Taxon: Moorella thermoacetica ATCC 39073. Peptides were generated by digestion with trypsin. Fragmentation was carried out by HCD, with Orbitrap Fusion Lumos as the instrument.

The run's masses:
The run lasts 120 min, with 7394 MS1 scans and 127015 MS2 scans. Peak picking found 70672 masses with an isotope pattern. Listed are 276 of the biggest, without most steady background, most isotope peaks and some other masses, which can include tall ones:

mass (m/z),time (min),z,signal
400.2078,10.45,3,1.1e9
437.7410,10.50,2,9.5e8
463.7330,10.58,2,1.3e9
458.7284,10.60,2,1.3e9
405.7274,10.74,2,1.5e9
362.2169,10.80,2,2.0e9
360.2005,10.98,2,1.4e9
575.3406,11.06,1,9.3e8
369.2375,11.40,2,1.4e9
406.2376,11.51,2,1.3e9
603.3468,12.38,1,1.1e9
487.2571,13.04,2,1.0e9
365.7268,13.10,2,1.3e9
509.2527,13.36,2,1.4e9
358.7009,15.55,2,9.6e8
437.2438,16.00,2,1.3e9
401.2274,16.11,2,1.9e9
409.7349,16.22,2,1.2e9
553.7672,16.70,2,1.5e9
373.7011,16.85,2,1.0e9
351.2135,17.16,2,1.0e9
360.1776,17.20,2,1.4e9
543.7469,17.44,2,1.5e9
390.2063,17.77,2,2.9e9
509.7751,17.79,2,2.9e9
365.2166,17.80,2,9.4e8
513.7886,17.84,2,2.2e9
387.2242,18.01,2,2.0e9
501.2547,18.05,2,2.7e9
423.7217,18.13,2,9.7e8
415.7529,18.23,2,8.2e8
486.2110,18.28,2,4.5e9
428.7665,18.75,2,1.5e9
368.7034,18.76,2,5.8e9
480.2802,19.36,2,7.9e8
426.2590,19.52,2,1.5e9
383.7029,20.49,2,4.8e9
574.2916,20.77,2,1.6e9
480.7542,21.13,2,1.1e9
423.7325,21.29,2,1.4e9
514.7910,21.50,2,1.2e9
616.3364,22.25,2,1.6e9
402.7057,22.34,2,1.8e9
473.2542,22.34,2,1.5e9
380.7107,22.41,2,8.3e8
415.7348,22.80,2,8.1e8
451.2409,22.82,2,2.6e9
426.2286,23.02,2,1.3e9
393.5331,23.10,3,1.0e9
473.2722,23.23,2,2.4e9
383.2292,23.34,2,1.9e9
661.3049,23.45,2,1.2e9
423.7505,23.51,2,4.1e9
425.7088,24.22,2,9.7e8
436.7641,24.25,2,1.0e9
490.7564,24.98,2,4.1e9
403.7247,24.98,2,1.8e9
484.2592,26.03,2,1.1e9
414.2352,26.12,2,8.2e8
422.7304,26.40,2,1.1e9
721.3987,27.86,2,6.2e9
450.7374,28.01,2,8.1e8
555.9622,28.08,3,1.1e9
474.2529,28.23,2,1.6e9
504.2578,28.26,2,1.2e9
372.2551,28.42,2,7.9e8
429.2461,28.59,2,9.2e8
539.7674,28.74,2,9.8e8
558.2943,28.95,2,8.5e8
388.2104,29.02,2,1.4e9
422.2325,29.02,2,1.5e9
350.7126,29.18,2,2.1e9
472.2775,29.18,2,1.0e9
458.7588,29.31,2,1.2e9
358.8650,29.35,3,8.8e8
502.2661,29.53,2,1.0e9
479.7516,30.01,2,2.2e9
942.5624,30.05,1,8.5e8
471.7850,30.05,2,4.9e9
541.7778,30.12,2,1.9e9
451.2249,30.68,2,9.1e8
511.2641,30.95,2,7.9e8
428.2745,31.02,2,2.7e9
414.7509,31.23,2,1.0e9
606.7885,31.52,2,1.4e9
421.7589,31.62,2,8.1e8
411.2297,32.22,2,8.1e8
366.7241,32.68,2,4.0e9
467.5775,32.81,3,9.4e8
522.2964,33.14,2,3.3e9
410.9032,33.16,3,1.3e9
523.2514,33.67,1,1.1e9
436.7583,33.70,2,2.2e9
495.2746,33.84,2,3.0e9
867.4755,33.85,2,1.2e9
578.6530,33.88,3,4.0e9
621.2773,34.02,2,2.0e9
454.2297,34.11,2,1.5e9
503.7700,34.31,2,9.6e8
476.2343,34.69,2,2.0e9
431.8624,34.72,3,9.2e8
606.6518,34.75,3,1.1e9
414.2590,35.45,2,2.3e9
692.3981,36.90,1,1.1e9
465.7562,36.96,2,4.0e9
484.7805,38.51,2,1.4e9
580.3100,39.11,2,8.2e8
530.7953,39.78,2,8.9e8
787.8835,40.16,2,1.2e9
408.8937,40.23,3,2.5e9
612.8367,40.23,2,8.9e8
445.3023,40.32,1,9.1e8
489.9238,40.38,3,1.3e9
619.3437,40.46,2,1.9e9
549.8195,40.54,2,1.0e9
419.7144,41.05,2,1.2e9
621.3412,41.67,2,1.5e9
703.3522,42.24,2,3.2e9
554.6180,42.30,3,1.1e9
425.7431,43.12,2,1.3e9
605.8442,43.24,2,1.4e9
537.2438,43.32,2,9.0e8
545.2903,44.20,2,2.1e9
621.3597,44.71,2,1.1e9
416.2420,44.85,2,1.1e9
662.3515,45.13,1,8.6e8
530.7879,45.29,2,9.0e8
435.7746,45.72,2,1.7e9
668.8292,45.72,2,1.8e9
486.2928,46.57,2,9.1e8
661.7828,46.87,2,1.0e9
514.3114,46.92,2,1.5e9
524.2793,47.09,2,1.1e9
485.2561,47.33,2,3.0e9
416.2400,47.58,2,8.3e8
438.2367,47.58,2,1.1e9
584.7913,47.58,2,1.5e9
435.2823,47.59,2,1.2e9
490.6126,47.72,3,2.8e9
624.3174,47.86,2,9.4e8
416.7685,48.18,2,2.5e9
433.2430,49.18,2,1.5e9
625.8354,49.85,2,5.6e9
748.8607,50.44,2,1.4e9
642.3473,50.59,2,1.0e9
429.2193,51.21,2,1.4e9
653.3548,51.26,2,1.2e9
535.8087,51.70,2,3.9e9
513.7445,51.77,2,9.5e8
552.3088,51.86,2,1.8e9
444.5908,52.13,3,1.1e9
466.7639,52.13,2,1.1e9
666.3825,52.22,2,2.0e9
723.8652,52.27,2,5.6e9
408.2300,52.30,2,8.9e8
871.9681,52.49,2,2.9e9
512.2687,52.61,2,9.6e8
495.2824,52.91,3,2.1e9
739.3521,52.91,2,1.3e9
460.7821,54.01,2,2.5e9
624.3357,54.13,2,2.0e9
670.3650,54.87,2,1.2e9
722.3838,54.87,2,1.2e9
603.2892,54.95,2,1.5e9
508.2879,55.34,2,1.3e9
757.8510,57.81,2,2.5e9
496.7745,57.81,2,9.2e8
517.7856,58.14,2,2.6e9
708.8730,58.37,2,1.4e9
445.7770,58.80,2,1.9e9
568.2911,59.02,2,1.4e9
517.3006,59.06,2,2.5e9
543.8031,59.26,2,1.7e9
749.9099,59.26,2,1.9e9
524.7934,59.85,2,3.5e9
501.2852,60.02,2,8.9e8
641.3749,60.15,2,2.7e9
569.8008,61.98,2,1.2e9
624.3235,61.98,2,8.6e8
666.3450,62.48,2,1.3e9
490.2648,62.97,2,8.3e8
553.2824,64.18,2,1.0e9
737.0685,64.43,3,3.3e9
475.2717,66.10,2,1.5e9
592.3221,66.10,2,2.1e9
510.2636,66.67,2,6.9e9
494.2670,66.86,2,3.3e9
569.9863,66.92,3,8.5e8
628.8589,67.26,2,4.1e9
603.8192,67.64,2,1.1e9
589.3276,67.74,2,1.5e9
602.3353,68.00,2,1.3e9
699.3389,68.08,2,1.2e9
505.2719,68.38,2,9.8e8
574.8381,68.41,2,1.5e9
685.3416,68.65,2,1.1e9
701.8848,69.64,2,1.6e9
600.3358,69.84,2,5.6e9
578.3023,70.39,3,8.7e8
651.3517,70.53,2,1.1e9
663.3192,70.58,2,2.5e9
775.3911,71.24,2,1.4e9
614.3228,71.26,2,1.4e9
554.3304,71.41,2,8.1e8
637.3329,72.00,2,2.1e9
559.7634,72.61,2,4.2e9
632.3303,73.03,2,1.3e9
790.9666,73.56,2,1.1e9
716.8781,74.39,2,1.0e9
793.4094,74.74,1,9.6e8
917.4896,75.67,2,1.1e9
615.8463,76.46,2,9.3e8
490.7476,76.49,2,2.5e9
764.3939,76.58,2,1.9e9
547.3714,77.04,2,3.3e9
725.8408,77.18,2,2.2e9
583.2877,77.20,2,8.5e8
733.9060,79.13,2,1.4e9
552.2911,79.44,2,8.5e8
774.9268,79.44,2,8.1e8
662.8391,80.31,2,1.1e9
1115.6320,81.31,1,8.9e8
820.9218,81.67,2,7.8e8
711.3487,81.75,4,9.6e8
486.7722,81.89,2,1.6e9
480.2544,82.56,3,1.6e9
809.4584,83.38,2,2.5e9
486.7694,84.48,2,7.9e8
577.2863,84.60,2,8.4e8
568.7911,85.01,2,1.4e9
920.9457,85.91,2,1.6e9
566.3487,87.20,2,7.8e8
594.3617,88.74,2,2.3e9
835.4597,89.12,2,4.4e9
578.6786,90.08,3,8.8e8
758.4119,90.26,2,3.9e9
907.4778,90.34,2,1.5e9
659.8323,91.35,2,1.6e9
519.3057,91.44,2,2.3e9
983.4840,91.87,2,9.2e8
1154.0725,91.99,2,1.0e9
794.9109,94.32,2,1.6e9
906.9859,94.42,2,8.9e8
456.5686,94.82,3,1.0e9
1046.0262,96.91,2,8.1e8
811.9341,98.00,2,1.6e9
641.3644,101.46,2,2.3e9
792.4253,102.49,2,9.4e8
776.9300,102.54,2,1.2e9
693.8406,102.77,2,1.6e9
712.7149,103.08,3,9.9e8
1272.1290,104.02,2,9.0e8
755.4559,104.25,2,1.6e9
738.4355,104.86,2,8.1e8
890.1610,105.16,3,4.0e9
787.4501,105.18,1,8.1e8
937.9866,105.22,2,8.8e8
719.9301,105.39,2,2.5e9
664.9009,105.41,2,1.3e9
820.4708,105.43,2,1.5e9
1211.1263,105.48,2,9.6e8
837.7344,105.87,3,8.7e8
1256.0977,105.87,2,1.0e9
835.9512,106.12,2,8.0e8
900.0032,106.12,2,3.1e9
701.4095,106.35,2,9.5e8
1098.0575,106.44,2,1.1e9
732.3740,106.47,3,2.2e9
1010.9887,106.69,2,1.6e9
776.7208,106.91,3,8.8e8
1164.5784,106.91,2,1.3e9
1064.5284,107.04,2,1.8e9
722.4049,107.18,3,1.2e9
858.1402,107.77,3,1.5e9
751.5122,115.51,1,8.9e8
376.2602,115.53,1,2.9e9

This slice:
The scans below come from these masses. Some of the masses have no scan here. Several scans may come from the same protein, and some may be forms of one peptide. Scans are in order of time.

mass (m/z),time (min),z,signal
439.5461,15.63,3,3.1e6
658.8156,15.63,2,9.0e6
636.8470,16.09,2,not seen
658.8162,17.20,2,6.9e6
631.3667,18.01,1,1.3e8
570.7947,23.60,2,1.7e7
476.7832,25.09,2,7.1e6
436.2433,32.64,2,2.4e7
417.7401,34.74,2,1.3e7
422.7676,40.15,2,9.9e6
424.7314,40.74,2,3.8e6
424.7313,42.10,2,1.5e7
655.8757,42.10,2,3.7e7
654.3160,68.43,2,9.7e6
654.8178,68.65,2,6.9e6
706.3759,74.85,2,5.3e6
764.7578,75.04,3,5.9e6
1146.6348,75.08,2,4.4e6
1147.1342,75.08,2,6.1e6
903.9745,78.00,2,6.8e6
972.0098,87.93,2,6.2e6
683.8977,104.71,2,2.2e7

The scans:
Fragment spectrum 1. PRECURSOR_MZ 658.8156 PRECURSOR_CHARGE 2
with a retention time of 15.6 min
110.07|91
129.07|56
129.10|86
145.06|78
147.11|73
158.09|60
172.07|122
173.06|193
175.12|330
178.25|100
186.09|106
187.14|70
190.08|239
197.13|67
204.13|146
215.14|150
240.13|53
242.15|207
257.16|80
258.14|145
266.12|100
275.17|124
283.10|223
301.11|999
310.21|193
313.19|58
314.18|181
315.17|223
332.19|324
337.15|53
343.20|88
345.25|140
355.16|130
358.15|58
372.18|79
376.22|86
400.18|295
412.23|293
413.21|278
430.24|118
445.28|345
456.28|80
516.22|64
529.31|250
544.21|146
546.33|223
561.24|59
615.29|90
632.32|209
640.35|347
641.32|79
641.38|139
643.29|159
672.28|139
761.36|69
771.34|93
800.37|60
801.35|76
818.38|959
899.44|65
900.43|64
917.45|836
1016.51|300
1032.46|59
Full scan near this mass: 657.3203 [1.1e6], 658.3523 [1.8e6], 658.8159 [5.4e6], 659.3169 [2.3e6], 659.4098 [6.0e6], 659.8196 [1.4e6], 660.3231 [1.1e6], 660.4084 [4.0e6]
Putative peptide: DGQVVGEGYHQK (very strong)
Source protein: Riboflavin biosynthesis protein RibD (Moth_0915, Q2RK07)
Annotation: 301.11 b(3), 818.38 y(7), 917.45 y(8), 1016.51 y(9), 400.18 b(4), 412.23 y(3), 283.10 b(3)-H2O, 632.32 y(5), 173.06 b(2), 258.14 y(2)-NH3, 275.17 y(2), 186.09 GQ internal, 266.12 HQ internal, 110.07 H immonium, 615.29 y(5)-NH3, 129.10 y(1)-H2O, 257.16 y(2)-H2O, 145.06 a(2), 801.35 y(7)-NH3, 147.11 y(1), 761.36 y(6), 899.44 y(8)-H2O, 900.43 y(8)-NH3, 158.09 GQ-CO internal, 800.37 y(7)-H2O, 358.15 GYH internal

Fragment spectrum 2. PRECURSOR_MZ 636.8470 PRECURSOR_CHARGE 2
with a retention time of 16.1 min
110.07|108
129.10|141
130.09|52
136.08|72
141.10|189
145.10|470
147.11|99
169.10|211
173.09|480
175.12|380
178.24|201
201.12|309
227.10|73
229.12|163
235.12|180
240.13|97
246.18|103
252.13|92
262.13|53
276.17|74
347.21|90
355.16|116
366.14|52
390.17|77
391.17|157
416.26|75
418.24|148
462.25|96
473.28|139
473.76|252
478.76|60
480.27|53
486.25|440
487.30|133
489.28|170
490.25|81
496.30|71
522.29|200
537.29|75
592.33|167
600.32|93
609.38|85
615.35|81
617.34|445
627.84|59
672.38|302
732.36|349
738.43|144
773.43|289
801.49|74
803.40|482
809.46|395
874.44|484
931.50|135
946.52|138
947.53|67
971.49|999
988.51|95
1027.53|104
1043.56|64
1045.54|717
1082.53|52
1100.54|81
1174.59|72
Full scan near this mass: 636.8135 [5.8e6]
Putative peptide: AGTPHAEIHALR (strong)
Source protein: Riboflavin biosynthesis protein RibD (Moth_0915, Q2RK07)
Annotation: 809.46 y(7), 175.12 y(1), 473.76 y(8)^2, 522.29 y(9)^2, 738.43 y(6), 946.52 y(8), 110.07 H immonium, 609.38 y(5), 496.30 y(4), 1043.56 y(9), 627.84 precursor-H2O^2
Apparently also in the isolation window: TAEPAADQAAATR/2 at m/z 636.81, with 173.09 b(2), 276.17 y(2), 347.21 y(3), 418.24 y(4), 489.28 y(5), 617.34 y(6), 732.36 y(7), 803.40 y(8), 971.49 y(10), 1100.54 y(11)

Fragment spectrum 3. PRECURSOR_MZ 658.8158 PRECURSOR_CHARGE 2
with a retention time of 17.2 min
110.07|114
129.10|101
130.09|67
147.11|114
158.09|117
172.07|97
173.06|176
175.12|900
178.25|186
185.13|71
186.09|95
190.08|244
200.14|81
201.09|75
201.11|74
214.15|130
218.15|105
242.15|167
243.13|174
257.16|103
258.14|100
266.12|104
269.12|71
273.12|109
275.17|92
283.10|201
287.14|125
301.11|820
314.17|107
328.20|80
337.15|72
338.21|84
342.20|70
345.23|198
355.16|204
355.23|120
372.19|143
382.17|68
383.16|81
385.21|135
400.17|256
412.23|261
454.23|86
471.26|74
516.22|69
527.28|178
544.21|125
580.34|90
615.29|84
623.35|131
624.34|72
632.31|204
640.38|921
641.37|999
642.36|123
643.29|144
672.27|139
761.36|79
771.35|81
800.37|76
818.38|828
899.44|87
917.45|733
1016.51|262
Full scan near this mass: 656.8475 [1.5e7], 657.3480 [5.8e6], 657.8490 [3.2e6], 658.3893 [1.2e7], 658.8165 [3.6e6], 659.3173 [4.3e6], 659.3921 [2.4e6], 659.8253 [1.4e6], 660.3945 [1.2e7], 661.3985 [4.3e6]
The same precursor as scan 1, but 2 min later. Recurring here: scan 1's y(1), y(2), y(3), y(5), y(6), y(7), y(8) and y(9).
Putative peptide: DGQVVGEGYHQK (very strong)
Source protein: Riboflavin biosynthesis protein RibD (Moth_0915, Q2RK07)
Annotation: 818.38 y(7), 301.11 b(3), 917.45 y(8), 1016.51 y(9), 412.23 y(3), 632.31 y(5), 283.10 b(3)-H2O, 173.06 b(2), 385.21 VVGE internal, 147.11 y(1), 110.07 H immonium, 273.12 a(3), 257.16 y(2)-H2O, 129.10 y(1)-H2O, 258.14 y(2)-NH3, 275.17 y(2), 899.44 y(8)-H2O, 615.29 y(5)-NH3, 383.16 b(4)-NH3, 761.36 y(6), 800.37 y(7)-H2O, 382.17 b(4)-H2O, 130.09 y(1)-NH3

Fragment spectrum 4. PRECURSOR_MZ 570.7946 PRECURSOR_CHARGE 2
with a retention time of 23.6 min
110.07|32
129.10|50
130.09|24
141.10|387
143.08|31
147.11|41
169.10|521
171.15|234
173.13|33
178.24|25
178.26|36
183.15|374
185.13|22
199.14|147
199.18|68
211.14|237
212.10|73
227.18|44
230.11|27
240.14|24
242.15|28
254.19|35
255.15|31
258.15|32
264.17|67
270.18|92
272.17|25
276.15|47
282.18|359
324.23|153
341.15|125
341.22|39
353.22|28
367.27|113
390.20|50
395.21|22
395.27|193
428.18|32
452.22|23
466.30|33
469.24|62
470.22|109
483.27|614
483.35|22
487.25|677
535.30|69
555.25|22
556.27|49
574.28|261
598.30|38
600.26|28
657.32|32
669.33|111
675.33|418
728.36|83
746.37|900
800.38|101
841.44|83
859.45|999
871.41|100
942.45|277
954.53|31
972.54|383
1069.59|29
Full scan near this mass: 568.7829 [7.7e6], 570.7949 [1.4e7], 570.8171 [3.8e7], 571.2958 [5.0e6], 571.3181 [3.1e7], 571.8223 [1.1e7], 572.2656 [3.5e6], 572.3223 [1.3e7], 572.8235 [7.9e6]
Putative peptide: VVAAMADPNPR (very strong)
Source protein: Riboflavin biosynthesis protein RibD (Moth_0915, Q2RK07)
Annotation: 483.27 y(4), 942.45 y(9), 171.15 a(2), 199.14 b(2), 669.33 y(6), 800.38 y(7), 871.41 y(8), 270.18 b(3), 341.22 b(4), 598.30 y(5), 255.15 y(2)-NH3, 272.17 y(2)
Apparently also in the isolation window: APILATSPNEK/2 at m/z 570.82, with 147.11 y(1), 169.10 b(2), 276.15 y(2), 282.18 b(3), 390.20 y(3), 395.27 b(4), 466.30 b(5), 487.25 y(4), 574.28 y(5), 675.33 y(6), 746.37 y(7), 859.45 y(8), 972.54 y(9), 1069.59 y(10)

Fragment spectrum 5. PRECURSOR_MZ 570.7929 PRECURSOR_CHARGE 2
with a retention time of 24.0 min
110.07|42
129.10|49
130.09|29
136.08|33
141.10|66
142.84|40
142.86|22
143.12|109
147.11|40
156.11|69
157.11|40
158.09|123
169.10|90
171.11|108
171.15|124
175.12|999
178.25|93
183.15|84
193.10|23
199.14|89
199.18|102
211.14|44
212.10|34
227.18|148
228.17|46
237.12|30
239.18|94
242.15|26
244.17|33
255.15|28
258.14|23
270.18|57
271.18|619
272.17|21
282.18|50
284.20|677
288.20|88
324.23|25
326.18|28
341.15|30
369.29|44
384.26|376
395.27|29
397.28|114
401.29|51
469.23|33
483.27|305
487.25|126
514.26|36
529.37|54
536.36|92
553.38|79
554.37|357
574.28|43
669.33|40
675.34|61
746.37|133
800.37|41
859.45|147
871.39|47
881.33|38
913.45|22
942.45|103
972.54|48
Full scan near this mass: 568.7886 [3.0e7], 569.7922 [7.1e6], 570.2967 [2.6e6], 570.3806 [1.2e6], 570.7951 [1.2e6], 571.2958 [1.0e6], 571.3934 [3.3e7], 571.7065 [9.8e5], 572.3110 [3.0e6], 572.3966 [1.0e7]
Same precursor as scan 4 and at about the same time. Shared peaks include scan 4's b(2), b(3), y(2), y(4), y(6), y(7) and y(9).
Putative peptide: VVAAMADPNPR (strong)
Source protein: Riboflavin biosynthesis protein RibD (Moth_0915, Q2RK07)
Annotation: 175.12 y(1), 483.27 y(4), 171.15 a(2), 158.09 y(1)-NH3, 942.45 y(9), 199.14 b(2), 270.18 b(3), 800.37 y(7), 157.11 y(1)-H2O, 669.33 y(6), 255.15 y(2)-NH3, 242.15 VAA internal, 272.17 y(2)
Apparently also in the isolation window: APILATSPNEK/2 at m/z 570.82, with 147.11 y(1), 169.10 b(2), 282.18 b(3), 395.27 b(4), 487.25 y(4), 574.28 y(5), 675.34 y(6), 746.37 y(7), 859.45 y(8), 972.54 y(9)

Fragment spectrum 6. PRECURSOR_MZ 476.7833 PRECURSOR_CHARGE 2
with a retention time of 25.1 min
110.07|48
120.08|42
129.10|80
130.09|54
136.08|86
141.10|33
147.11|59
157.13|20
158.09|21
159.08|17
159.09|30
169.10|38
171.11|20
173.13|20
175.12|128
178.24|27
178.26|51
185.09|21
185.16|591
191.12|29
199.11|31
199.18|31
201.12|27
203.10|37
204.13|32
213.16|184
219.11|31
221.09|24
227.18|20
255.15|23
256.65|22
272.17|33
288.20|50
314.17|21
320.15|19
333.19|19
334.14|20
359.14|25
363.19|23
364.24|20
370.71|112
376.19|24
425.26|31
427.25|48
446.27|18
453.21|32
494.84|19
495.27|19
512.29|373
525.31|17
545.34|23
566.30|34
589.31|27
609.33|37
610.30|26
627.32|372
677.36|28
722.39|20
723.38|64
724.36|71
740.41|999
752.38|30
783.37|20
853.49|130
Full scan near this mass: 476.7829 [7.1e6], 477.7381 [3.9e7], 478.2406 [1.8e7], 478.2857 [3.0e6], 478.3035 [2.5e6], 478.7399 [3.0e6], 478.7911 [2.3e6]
Putative peptide: VILDSHLR (very strong)
Source protein: Riboflavin biosynthesis protein RibD (Moth_0915, Q2RK07)
Annotation: 740.41 y(6), 185.16 a(2), 512.29 y(4), 627.32 y(5), 213.16 b(2), 853.49 y(7), 175.12 y(1), 370.71 y(6)^2, 723.38 y(6)-NH3, 288.20 y(2), 427.25 y(7)^2, 110.07 H immonium, 453.21 LDSH internal, 199.18 IL-CO internal, 425.26 y(3), 610.30 y(5)-NH3, 256.65 y(4)^2, 314.17 y(5)^2, 158.09 y(1)-NH3, 227.18 IL internal, 722.39 y(6)-H2O, 495.27 y(4)-NH3, 333.19 b(6)^2

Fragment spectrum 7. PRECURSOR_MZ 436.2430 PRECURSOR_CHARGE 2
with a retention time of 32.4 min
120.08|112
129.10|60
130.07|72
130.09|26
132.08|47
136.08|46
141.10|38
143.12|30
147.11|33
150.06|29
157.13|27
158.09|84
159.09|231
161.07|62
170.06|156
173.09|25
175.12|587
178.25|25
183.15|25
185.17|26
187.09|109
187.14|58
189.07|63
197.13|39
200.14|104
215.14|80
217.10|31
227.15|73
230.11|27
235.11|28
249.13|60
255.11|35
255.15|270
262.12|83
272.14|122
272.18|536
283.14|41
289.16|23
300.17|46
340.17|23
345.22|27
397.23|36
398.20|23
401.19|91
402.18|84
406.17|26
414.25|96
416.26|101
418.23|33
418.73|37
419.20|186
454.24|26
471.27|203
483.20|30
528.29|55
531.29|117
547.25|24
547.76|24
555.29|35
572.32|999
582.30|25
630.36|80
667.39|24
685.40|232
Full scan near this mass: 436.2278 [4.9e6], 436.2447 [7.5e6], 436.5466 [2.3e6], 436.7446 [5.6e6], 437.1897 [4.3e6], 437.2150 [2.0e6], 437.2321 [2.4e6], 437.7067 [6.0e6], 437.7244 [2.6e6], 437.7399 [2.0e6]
Putative peptide: WITGPAAR (very strong)
Source protein: Riboflavin biosynthesis protein RibD (Moth_0915, Q2RK07)
Annotation: 572.32 y(6), 175.12 y(1), 272.18 a(2), 685.40 y(7), 159.09 W immonium, 471.27 y(5), 414.25 y(4), 158.09 y(1)-NH3, 215.14 IT internal, 187.14 IT-CO internal, 300.17 b(2), 197.13 IT-H2O internal, 555.29 b(5), 454.24 y(5)-NH3, 667.39 y(7)-H2O
Apparently also in the isolation window: EIVDAGLR/2 at m/z 436.75, with 345.22 y(3), 416.26 y(4), 531.29 y(5), 630.36 y(6)

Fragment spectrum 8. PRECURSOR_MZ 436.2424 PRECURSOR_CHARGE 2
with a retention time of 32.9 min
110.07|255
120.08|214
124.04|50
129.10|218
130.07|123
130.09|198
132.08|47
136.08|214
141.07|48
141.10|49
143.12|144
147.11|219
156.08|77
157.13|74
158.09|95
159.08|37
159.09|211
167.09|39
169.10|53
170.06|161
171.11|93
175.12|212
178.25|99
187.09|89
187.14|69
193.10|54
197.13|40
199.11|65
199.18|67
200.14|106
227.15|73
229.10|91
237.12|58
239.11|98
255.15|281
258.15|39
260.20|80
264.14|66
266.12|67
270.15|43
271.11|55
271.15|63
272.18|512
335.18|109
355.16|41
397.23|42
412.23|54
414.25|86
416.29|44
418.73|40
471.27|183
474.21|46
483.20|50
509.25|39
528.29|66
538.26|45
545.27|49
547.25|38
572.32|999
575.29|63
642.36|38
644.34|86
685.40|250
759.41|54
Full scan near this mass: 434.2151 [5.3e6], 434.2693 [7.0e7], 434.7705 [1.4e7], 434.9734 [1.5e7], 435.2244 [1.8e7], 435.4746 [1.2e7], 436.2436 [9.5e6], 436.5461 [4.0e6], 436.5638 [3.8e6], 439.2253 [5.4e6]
The same precursor as scan 7 and at about the same time. The peaks in common include scan 7's y(1), y(4), y(5), y(6) and y(7).
Putative peptide: WITGPAAR (very strong)
Source protein: Riboflavin biosynthesis protein RibD (Moth_0915, Q2RK07)
Annotation: 572.32 y(6), 272.18 a(2), 685.40 y(7), 175.12 y(1), 159.09 W immonium, 471.27 y(5), 158.09 y(1)-NH3, 414.25 y(4)

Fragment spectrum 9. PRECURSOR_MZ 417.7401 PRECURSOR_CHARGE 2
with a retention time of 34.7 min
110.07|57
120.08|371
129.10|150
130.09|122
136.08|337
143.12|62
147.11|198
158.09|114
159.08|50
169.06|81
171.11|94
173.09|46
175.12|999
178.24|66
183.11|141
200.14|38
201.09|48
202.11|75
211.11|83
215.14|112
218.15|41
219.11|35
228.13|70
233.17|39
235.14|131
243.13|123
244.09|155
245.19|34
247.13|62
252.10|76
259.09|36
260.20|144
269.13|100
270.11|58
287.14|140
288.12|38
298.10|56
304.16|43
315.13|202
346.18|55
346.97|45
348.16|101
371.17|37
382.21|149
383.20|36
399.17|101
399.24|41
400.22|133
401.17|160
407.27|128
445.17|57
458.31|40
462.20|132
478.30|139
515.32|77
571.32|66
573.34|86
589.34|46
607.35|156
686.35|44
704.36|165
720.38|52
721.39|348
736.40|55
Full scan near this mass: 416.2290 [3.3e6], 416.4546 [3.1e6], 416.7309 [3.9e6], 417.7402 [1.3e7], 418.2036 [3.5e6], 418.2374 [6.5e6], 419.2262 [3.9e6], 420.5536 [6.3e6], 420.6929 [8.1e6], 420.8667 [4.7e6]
Putative peptide: LNEAFIK (very strong)
Source protein: Riboflavin biosynthesis protein RibD (Moth_0915, Q2RK07)
Annotation: 120.08 F immonium, 721.39 y(6), 315.13 NEA internal, 147.11 y(1), 704.36 y(6)-NH3, 607.35 y(5), 129.10 y(1)-H2O, 260.20 y(2), 478.30 y(4), 462.20 NEAF internal, 407.27 y(3), 130.09 y(1)-NH3, 348.16 EAF internal, 211.11 b(2)-NH3, 228.13 b(2), 589.34 y(5)-H2O, 200.14 a(2)

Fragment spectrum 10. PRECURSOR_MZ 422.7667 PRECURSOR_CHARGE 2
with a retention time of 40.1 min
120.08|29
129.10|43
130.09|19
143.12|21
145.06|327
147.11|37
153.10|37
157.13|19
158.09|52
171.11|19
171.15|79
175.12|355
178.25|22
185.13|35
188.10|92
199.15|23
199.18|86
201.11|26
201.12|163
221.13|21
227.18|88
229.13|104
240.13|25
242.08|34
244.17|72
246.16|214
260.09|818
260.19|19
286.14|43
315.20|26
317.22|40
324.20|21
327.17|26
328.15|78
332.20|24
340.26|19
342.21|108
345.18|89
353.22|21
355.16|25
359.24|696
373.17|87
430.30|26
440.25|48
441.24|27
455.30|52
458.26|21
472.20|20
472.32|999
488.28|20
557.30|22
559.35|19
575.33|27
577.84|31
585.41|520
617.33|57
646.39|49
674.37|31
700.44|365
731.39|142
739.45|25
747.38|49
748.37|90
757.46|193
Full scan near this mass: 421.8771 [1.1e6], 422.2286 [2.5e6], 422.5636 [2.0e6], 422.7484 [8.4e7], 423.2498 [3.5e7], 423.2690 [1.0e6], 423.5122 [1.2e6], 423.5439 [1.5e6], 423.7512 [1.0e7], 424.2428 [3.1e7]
Putative peptide: VVAFIAPK (strong)
Source protein: Riboflavin biosynthesis protein RibD (Moth_0915, Q2RK07)
Annotation: 171.15 a(2), 244.17 y(2), 646.39 y(6), 129.10 y(1)-H2O, 147.11 y(1), 120.08 F immonium, 315.20 y(3), 199.15 b(2), 130.09 y(1)-NH3
Apparently also in the isolation window: SGDLLLAR/2 at m/z 422.75, with 145.06 b(2), 175.12 y(1), 246.16 y(2), 260.09 b(3), 359.24 y(3), 373.17 b(4), 472.32 y(4), 585.41 y(5), 700.44 y(6), 757.46 y(7)

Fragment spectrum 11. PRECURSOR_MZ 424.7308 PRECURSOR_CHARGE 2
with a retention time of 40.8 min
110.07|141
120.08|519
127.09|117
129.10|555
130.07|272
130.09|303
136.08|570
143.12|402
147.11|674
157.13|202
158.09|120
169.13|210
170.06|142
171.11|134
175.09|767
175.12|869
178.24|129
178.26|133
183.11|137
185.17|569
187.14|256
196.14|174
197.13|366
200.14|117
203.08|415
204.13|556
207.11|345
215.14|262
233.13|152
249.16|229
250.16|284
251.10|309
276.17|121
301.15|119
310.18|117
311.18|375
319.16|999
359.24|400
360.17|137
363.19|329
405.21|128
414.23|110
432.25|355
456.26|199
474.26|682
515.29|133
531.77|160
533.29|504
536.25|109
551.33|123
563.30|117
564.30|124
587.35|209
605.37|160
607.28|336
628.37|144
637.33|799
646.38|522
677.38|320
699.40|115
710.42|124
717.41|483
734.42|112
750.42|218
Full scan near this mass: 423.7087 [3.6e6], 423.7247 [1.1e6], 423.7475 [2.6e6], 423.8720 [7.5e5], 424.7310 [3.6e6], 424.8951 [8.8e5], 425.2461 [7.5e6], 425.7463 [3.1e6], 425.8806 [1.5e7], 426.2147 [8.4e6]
Putative peptide: MALTLDGK (very strong)
Source protein: Riboflavin biosynthesis protein RibD (Moth_0915, Q2RK07)
Annotation: 319.16 y(3), 175.09 a(2), 147.11 y(1), 204.13 y(2), 129.10 y(1)-H2O, 646.38 y(6), 533.29 y(5), 717.41 y(7), 203.08 b(2), 432.25 y(4), 130.09 y(1)-NH3, 628.37 y(6)-H2O, 515.29 y(5)-H2O, 301.15 y(3)-H2O, 699.40 y(7)-H2O, 414.23 y(4)-H2O

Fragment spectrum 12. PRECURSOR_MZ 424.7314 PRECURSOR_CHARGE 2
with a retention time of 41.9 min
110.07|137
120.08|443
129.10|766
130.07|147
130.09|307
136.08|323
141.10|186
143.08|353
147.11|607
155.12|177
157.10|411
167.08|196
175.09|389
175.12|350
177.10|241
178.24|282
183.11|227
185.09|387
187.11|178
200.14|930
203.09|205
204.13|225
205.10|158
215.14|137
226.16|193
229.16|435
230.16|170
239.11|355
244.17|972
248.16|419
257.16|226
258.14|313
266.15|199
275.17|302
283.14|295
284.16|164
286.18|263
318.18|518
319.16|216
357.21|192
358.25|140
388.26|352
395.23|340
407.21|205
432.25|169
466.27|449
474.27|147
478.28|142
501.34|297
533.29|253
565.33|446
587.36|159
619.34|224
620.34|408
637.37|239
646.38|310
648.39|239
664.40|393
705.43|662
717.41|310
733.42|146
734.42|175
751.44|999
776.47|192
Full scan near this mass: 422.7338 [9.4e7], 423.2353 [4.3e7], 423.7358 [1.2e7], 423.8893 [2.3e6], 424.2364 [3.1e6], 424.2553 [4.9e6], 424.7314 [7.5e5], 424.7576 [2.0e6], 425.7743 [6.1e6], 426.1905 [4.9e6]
The same precursor as scan 11. The peaks in common include that scan's b(2), y(1), y(2), y(3), y(4), y(5), y(6) and y(7).
Putative peptide: MALTLDGK (very strong)
Source protein: Riboflavin biosynthesis protein RibD (Moth_0915, Q2RK07)
Annotation: 129.10 y(1)-H2O, 147.11 y(1), 175.09 a(2), 258.14 y(5)-H2O^2, 717.41 y(7), 646.38 y(6), 130.09 y(1)-NH3, 533.29 y(5), 204.13 y(2), 319.16 y(3), 203.09 b(2), 187.11 y(2)-NH3, 432.25 y(4)

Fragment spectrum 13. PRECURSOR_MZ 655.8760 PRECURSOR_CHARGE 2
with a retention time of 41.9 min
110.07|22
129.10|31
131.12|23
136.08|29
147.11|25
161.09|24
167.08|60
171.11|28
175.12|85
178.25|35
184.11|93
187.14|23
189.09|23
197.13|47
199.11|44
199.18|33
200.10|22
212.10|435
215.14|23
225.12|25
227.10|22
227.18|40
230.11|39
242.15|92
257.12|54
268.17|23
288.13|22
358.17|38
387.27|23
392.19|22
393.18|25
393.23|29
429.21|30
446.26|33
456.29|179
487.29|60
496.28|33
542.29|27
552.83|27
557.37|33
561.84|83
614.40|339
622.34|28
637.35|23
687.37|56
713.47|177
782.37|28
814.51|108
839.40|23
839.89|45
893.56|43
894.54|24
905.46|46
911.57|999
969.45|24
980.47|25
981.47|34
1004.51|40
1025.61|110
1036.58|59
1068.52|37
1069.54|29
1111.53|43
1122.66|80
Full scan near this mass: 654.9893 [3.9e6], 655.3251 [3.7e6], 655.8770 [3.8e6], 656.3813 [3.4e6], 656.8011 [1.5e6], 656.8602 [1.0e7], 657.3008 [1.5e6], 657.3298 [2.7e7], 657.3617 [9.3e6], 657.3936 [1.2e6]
Putative peptide: TSPNPTVGAVIVR (very strong)
Source protein: Riboflavin biosynthesis protein RibD (Moth_0915, Q2RK07)
Annotation: 911.57 y(9), 212.10 PN internal, 614.40 y(6), 456.29 y(9)^2, 713.47 y(7), 1025.61 y(10), 814.51 y(8), 184.11 PN-CO internal, 175.12 y(1), 561.84 y(11)^2, 1122.66 y(11), 199.11 PT internal, 893.56 y(9)-H2O, 557.37 y(5), 171.11 AV internal, 552.83 y(11)-H2O^2, 161.09 a(2), 894.54 y(9)-NH3, 189.09 b(2), 387.27 y(3)

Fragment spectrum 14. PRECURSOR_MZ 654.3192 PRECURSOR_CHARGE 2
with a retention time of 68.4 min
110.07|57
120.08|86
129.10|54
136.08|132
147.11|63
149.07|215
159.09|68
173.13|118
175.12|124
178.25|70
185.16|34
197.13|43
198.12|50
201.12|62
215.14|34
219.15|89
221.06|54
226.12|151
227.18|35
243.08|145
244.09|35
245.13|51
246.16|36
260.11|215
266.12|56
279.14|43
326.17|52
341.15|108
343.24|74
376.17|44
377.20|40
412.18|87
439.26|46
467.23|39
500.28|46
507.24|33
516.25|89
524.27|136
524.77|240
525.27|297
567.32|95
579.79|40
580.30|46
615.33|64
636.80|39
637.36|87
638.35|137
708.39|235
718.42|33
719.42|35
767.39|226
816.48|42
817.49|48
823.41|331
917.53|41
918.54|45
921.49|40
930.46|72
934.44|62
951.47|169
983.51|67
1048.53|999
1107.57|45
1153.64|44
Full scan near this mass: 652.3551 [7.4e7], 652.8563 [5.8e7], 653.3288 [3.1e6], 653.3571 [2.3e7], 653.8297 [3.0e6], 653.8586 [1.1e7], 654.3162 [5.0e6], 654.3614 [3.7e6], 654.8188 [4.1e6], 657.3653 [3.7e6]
Putative peptide: MQPQDAIFMAR (very strong)
Source protein: Riboflavin biosynthesis protein RibD (Moth_0915, Q2RK07)
Annotation: 1048.53 y(9), 823.41 y(7), 525.27 PQDAI internal, 524.77 y(9)^2, 708.39 y(6), 260.11 b(2), 951.47 y(8), 226.12 QP internal, 243.08 b(2)-NH3, 524.27 y(4), 175.12 y(1), 341.15 PQD internal, 516.25 y(9)-NH3^2, 412.18 PQDA internal, 637.36 y(5), 120.08 F immonium, 934.44 y(8)-NH3, 198.12 QP-CO internal, 579.79 y(10)-H2O^2, 377.20 y(3), 467.23 y(8)-H2O^2, 246.16 y(2), 244.09 QD internal

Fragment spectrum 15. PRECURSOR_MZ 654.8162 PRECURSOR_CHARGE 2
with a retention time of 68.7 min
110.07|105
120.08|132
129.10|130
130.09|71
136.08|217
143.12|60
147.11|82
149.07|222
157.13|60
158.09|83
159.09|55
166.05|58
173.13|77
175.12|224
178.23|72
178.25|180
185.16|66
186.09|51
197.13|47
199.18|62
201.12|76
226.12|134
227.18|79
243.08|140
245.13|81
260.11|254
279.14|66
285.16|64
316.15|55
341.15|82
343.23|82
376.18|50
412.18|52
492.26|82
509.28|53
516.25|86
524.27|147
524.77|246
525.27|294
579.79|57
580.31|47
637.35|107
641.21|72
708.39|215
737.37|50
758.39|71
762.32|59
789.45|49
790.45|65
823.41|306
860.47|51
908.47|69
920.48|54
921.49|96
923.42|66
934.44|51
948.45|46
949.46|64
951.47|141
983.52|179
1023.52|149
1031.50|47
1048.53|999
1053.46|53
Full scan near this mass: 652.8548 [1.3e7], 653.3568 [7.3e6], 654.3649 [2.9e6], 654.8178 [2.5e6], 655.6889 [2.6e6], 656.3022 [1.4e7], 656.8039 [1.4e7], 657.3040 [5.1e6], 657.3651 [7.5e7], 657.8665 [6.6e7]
Putative peptide: MQPQDAIFMAR as its M+1 isotope (very strong)
Source protein: Riboflavin biosynthesis protein RibD (Moth_0915, Q2RK07)
Annotation: 1048.53 y(9), 823.41 y(7), 525.27 PQDAI internal, 260.11 b(2), 524.77 y(9)^2, 175.12 y(1), 708.39 y(6), 524.27 y(4), 951.47 y(8), 243.08 b(2)-NH3, 226.12 QP internal, 120.08 F immonium, 637.35 y(5), 516.25 y(9)-NH3^2, 158.09 y(1)-NH3, 341.15 PQD internal, 579.79 y(10)-H2O^2, 412.18 PQDA internal, 934.44 y(8)-NH3, 1031.50 y(9)-NH3

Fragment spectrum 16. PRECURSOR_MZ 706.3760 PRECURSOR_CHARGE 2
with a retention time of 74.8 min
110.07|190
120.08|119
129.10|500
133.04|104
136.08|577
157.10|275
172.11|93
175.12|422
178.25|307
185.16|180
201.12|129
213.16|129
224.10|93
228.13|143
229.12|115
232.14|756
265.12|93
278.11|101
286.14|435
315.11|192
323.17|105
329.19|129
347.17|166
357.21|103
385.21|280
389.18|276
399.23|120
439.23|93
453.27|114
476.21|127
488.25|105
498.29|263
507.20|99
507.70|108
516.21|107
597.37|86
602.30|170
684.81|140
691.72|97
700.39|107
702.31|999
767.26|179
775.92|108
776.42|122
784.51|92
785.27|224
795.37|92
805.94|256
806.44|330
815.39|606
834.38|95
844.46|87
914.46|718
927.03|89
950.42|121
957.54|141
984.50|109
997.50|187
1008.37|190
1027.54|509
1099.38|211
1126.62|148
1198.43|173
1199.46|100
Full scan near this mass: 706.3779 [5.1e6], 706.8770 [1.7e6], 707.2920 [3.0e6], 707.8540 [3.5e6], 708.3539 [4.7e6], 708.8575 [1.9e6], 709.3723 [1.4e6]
Putative peptide: GVEVLVLPEEDGR (very strong)
Source protein: Riboflavin biosynthesis protein RibD (Moth_0915, Q2RK07)
Annotation: 702.31 y(6), 232.14 y(2), 914.46 y(8), 815.39 y(7), 1027.54 y(9), 129.10 a(2), 286.14 b(3), 175.12 y(1), 385.21 b(4), 157.10 b(2), 498.29 b(5), 185.16 VL-CO internal, 347.17 y(3), 1126.62 y(10), 213.16 VL internal, 201.12 VE-CO internal, 476.21 y(4), 229.12 VE internal, 357.21 a(4), 597.37 b(6)

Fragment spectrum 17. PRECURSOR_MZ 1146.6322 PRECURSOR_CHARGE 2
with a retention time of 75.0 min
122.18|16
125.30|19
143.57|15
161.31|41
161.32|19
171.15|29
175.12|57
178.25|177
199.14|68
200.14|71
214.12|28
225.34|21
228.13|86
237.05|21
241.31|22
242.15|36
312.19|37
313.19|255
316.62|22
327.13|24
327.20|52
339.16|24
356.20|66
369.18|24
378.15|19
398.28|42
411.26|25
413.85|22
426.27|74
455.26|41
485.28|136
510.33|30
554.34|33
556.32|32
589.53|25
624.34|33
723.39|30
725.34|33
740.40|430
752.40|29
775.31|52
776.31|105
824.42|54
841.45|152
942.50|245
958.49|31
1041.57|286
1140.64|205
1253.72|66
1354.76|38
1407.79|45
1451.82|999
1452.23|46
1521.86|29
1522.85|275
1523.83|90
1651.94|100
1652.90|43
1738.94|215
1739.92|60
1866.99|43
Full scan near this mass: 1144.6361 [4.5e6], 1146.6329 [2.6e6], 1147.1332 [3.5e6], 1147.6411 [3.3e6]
Putative peptide: VVNLQSEAPTLVVTTPSAPAAAR (very strong)
Source protein: Riboflavin biosynthesis protein RibD (Moth_0915, Q2RK07)
Annotation: 1451.82 b(14), 740.40 y(8), 1041.57 y(11), 1522.85 y(16), 313.19 b(3), 942.50 y(10), 1738.94 y(18), 1140.64 y(12), 841.45 b(8), 485.28 y(5), 228.13 NL internal, 426.27 b(4), 200.14 NL-CO internal, 199.14 b(2), 1253.72 y(13), 356.20 NLQ internal, 175.12 y(1), 824.42 b(8)-NH3, 327.20 VNL internal, 1866.99 y(19), 398.28 a(4), 455.26 VNLQ internal, 1354.76 y(14), 312.19 PTL internal, 242.15 LQ internal, 624.34 b(6)-NH3, 554.34 b(5), 556.32 y(6), 510.33 PTLVV internal, 723.39 y(8)-NH3, 752.40 b(7)-H2O, 171.15 a(2), 214.12 VN internal, 411.26 PTLV internal

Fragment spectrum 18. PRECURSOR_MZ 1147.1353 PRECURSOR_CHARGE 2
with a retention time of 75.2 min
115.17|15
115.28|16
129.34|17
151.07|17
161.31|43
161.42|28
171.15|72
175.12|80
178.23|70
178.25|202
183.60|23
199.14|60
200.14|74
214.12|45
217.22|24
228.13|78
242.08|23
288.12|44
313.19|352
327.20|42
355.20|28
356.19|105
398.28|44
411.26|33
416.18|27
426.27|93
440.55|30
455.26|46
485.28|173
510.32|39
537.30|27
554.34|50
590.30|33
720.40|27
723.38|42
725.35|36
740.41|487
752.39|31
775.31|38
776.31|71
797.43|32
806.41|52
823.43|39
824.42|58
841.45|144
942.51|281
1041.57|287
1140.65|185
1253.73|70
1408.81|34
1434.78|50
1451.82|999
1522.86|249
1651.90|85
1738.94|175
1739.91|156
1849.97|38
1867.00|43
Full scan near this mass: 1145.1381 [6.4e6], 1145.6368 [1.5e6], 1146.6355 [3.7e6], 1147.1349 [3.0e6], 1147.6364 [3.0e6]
Putative peptide: VVNLQSEAPTLVVTTPSAPAAAR as its M+1 isotope (very strong)
Source protein: Riboflavin biosynthesis protein RibD (Moth_0915, Q2RK07)
Annotation: 1451.82 b(14), 740.41 y(8), 313.19 b(3), 1041.57 y(11), 942.51 y(10), 1522.86 y(16), 1140.65 y(12), 1738.94 y(18), 485.28 y(5), 841.45 b(8), 356.19 NLQ internal, 426.27 b(4), 1651.90 y(17), 175.12 y(1), 228.13 NL internal, 200.14 NL-CO internal, 171.15 a(2), 1253.73 y(13), 199.14 b(2), 824.42 b(8)-NH3, 1434.78 b(14)-NH3, 554.34 b(5), 455.26 VNLQ internal, 214.12 VN internal, 288.12 SEA internal, 398.28 a(4), 1867.00 y(19), 327.20 VNL internal, 723.38 y(8)-NH3, 823.43 b(8)-H2O, 1849.97 y(19)-NH3, 411.26 PTLV internal, 752.39 b(7)-H2O, 416.18 QSEA internal, 537.30 b(5)-NH3

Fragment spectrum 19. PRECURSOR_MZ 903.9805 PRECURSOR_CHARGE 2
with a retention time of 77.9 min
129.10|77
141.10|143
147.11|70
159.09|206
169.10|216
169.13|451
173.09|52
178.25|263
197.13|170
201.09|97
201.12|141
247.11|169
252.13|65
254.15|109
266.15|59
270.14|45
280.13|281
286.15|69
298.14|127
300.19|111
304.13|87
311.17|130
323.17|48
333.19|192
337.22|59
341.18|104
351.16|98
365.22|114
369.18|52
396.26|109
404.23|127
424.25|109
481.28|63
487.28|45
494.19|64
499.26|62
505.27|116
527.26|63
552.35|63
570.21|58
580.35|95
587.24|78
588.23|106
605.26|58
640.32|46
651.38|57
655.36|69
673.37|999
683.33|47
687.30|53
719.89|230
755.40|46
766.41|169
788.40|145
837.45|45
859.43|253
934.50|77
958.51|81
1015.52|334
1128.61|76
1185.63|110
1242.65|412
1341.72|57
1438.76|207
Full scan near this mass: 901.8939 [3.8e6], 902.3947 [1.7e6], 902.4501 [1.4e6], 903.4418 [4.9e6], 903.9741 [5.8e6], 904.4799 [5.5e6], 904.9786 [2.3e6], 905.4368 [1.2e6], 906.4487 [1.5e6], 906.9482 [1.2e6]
Putative peptide: EAPAPVGGLGVADPATAWK (strong)
Source protein: Riboflavin biosynthesis protein RibD (Moth_0915, Q2RK07)
Annotation: 673.37 y(6), 169.13 PV-CO internal, 1242.65 y(13), 1015.52 y(10), 280.13 b(3)-H2O, 859.43 y(8), 719.89 y(15)^2, 169.10 AP internal, 1438.76 y(15), 159.09 W immonium, 333.19 y(2), 197.13 PV internal, 788.40 y(7), 141.10 AP-CO internal, 311.17 PVGG internal, 404.23 y(3), 298.14 b(3), 505.27 y(4), 365.22 PAPV internal, 1185.63 y(12), 254.15 PVG internal, 424.25 PVGGL internal, 341.18 a(4), 351.16 b(4)-H2O, 201.09 b(2), 958.51 y(9), 129.10 y(1)-H2O, 1128.61 y(11), 147.11 y(1), 655.36 y(6)-H2O, 481.28 PVGGLG internal, 527.26 PATAW internal, 266.15 PAP internal, 1341.72 y(14), 369.18 b(4), 173.09 a(2), 755.40 y(16)^2, 270.14 a(3)

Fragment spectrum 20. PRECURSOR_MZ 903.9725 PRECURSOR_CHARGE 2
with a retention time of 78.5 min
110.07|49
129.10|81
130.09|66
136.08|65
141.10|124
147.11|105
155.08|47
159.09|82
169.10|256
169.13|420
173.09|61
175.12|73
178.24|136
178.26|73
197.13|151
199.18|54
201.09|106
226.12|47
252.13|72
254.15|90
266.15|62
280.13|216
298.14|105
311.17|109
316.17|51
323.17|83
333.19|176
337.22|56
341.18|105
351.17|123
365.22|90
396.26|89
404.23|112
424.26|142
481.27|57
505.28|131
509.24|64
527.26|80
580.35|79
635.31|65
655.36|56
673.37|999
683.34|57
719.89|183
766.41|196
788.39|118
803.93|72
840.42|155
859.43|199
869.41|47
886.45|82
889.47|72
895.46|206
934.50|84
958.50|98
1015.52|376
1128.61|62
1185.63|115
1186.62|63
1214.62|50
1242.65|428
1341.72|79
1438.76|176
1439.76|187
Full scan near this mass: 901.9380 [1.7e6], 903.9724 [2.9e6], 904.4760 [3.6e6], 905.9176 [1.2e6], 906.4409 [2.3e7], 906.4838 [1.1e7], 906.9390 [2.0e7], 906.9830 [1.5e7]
The same precursor as scan 19. Recurring here: scan 19's y(9), y(10), y(11), y(12), y(13), y(14), y(15) and y(15)^2.
Putative peptide: EAPAPVGGLGVADPATAWK (very strong)
Source protein: Riboflavin biosynthesis protein RibD (Moth_0915, Q2RK07)
Annotation: 673.37 y(6), 1242.65 y(13), 169.13 PV-CO internal, 1015.52 y(10), 169.10 AP internal, 280.13 b(3)-H2O, 895.46 precursor-NH3^2, 859.43 y(8), 1439.76 y(15) 13C, 719.89 y(15)^2, 1438.76 y(15), 333.19 y(2), 197.13 PV internal, 424.26 PVGGL internal, 505.28 y(4), 141.10 AP-CO internal, 351.17 b(4)-H2O, 788.39 y(7), 1185.63 y(12), 404.23 y(3), 311.17 PVGG internal, 201.09 b(2), 341.18 PATA internal, 147.11 y(1), 298.14 b(3), 958.50 y(9), 254.15 PVG internal, 365.22 PAPV internal, 159.09 W immonium, 129.10 y(1)-H2O, 527.26 PATAW internal, 1341.72 y(14), 803.93 y(17)^2, 130.09 y(1)-NH3, 1128.61 y(11), 266.15 PAP internal, 173.09 a(2), 481.27 PVGGLG internal, 655.36 y(6)-H2O, 316.17 y(2)-NH3

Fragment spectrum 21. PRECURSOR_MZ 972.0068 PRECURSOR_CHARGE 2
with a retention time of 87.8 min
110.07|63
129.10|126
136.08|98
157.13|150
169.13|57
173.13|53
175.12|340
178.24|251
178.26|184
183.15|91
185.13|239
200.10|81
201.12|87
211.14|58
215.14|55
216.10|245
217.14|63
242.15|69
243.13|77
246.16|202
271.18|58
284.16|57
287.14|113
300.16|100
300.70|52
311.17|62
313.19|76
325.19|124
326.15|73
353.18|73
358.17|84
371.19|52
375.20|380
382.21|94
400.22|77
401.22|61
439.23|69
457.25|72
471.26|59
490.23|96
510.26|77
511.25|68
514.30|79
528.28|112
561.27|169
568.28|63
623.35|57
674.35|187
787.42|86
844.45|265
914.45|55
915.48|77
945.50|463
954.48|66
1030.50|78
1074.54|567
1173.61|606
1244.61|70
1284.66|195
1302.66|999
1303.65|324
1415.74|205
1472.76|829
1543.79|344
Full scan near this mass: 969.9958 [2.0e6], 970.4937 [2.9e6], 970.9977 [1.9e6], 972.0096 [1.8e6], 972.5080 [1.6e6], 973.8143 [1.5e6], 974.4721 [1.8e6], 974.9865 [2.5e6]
Putative peptide: ALSQAGIEVETGLLADEAR (very strong)
Source protein: Riboflavin biosynthesis protein RibD (Moth_0915, Q2RK07)
Annotation: 1302.66 y(12), 1472.76 y(14), 1173.61 y(11), 1074.54 y(10), 945.50 y(9), 375.20 y(3), 1543.79 y(15), 175.12 y(1), 844.45 y(8), 216.10 SQ internal, 185.13 b(2), 1415.74 y(13), 246.16 y(2), 1284.66 y(12)-H2O, 674.35 y(6), 561.27 y(5), 157.13 a(2), 287.14 SQA internal, 528.28 b(6), 300.16 GIE internal, 490.23 y(4), 382.21 b(4)-H2O, 201.12 LS internal, 787.42 y(7), 358.17 y(3)-NH3, 200.10 QA internal, 243.13 IE internal, 400.22 b(4), 510.26 b(6)-H2O, 242.15 AGI internal, 511.25 b(6)-NH3, 471.26 b(5), 623.35 b(7)-H2O, 215.14 IE-CO internal, 173.13 LS-CO internal, 371.19 AGIE internal

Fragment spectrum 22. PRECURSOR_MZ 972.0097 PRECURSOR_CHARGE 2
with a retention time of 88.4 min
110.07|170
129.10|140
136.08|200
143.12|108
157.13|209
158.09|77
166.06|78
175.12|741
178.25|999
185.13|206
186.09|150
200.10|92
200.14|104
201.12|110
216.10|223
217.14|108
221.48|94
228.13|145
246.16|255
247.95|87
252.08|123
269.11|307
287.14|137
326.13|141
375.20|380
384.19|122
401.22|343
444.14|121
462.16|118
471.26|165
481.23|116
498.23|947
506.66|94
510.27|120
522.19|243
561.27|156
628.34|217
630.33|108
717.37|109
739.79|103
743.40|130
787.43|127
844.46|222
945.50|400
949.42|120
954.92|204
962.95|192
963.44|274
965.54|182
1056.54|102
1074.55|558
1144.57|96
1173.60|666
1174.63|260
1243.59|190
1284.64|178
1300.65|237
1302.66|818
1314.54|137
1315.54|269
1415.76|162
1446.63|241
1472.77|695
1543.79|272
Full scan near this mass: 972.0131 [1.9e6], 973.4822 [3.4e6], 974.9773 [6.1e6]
Same precursor as scan 21. Shared peaks include scan 21's y(8), y(9), y(10), y(11), y(12), y(13), y(14) and y(15).
Putative peptide: ALSQAGIEVETGLLADEAR (very strong)
Source protein: Riboflavin biosynthesis protein RibD (Moth_0915, Q2RK07)
Annotation: 1302.66 y(12), 175.12 y(1), 1472.77 y(14), 1173.60 y(11), 1074.55 y(10), 945.50 y(9), 375.20 y(3), 1543.79 y(15), 246.16 y(2), 216.10 SQ internal, 844.46 y(8), 157.13 a(2), 185.13 b(2), 1284.64 y(12)-H2O, 471.26 b(5), 1415.76 y(13), 561.27 y(5), 287.14 SQA internal, 787.43 y(7), 510.27 b(6)-H2O, 201.12 LS internal, 1056.54 y(10)-H2O, 200.10 QA internal, 158.09 y(1)-NH3

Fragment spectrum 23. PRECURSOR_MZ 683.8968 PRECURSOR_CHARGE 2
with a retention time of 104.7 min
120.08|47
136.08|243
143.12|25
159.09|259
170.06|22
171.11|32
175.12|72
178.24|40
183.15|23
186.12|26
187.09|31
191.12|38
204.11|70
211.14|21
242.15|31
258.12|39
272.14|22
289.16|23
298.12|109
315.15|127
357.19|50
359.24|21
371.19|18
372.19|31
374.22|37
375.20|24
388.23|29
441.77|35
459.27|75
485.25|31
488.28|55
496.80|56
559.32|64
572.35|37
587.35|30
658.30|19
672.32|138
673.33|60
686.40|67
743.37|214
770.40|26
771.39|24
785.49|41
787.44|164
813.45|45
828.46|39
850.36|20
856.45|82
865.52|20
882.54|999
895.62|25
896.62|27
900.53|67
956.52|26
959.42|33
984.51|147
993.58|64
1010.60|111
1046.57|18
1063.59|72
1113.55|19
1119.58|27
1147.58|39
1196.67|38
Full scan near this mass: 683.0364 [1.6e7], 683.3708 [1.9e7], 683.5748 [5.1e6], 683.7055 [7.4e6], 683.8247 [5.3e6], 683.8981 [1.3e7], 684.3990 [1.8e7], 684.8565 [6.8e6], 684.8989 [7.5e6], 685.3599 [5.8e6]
Putative peptide: VAWQPLLAELAR (very strong)
Source protein: Riboflavin biosynthesis protein RibD (Moth_0915, Q2RK07)
Annotation: 882.54 y(8), 159.09 W immonium, 315.15 WQ internal, 1010.60 y(9), 175.12 y(1), 559.32 y(5), 993.58 y(9)-NH3, 496.80 y(9)-H2O^2, 488.28 y(4), 357.19 b(3), 785.49 y(7), 258.12 AW internal, 1196.67 y(10), 441.77 y(8)^2, 171.11 b(2), 485.25 b(4), 143.12 a(2), 183.15 PL-CO internal, 211.14 PL internal, 359.24 y(3), 865.52 y(8)-NH3
Apparently also in the isolation window: RGETLDALQYLTNLAVNR/3 at m/z 683.04, with 289.16 y(2), 388.23 y(3), 459.27 y(4), 572.35 y(5), 686.40 y(6), 743.37 b(7), 787.44 y(7), 856.45 b(8), 900.53 y(8), 984.51 b(9), 1063.59 y(9), 1147.58 b(10)

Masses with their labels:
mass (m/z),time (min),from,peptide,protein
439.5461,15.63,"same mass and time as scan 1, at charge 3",DGQVVGEGYHQK,Riboflavin biosynthesis protein RibD (Q2RK07)
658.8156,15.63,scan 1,DGQVVGEGYHQK,Riboflavin biosynthesis protein RibD (Q2RK07)
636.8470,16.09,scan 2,AGTPHAEIHALR,Riboflavin biosynthesis protein RibD (Q2RK07)
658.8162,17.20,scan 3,DGQVVGEGYHQK,Riboflavin biosynthesis protein RibD (Q2RK07)
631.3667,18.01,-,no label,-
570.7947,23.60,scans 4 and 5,VVAAMADPNPR,Riboflavin biosynthesis protein RibD (Q2RK07)
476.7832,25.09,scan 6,VILDSHLR,Riboflavin biosynthesis protein RibD (Q2RK07)
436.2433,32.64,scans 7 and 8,WITGPAAR,Riboflavin biosynthesis protein RibD (Q2RK07)
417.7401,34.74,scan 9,LNEAFIK,Riboflavin biosynthesis protein RibD (Q2RK07)
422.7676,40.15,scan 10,VVAFIAPK,Riboflavin biosynthesis protein RibD (Q2RK07)
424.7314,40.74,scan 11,MALTLDGK,Riboflavin biosynthesis protein RibD (Q2RK07)
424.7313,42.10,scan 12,MALTLDGK,Riboflavin biosynthesis protein RibD (Q2RK07)
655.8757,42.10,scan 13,TSPNPTVGAVIVR,Riboflavin biosynthesis protein RibD (Q2RK07)
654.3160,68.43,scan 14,MQPQDAIFMAR,Riboflavin biosynthesis protein RibD (Q2RK07)
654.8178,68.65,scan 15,MQPQDAIFMAR as its M+1 isotope,Riboflavin biosynthesis protein RibD (Q2RK07)
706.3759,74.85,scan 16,GVEVLVLPEEDGR,Riboflavin biosynthesis protein RibD (Q2RK07)
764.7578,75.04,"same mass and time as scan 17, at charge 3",VVNLQSEAPTLVVTTPSAPAAAR,Riboflavin biosynthesis protein RibD (Q2RK07)
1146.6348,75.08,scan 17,VVNLQSEAPTLVVTTPSAPAAAR,Riboflavin biosynthesis protein RibD (Q2RK07)
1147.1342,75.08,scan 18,VVNLQSEAPTLVVTTPSAPAAAR as its M+1 isotope,Riboflavin biosynthesis protein RibD (Q2RK07)
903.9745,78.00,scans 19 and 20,EAPAPVGGLGVADPATAWK,Riboflavin biosynthesis protein RibD (Q2RK07)
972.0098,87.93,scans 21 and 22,ALSQAGIEVETGLLADEAR,Riboflavin biosynthesis protein RibD (Q2RK07)
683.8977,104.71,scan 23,VAWQPLLAELAR,Riboflavin biosynthesis protein RibD (Q2RK07)

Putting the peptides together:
- Scans 1, 2, 3, 4, 5, 6, 7, 8, 9, 10, 11, 12, 13, 14, 15, 16, 17, 18, 19, 20, 21, 22 and 23: 15 peptides of Riboflavin biosynthesis protein RibD (Moth_0915, Q2RK07). These scans cover residues 1-11, 23-59, 98-108, 116-134, 136-142, 155-162, 172-179, 221-228, 235-257, 264-288, 315-322 and 328-346 of its 376 residues.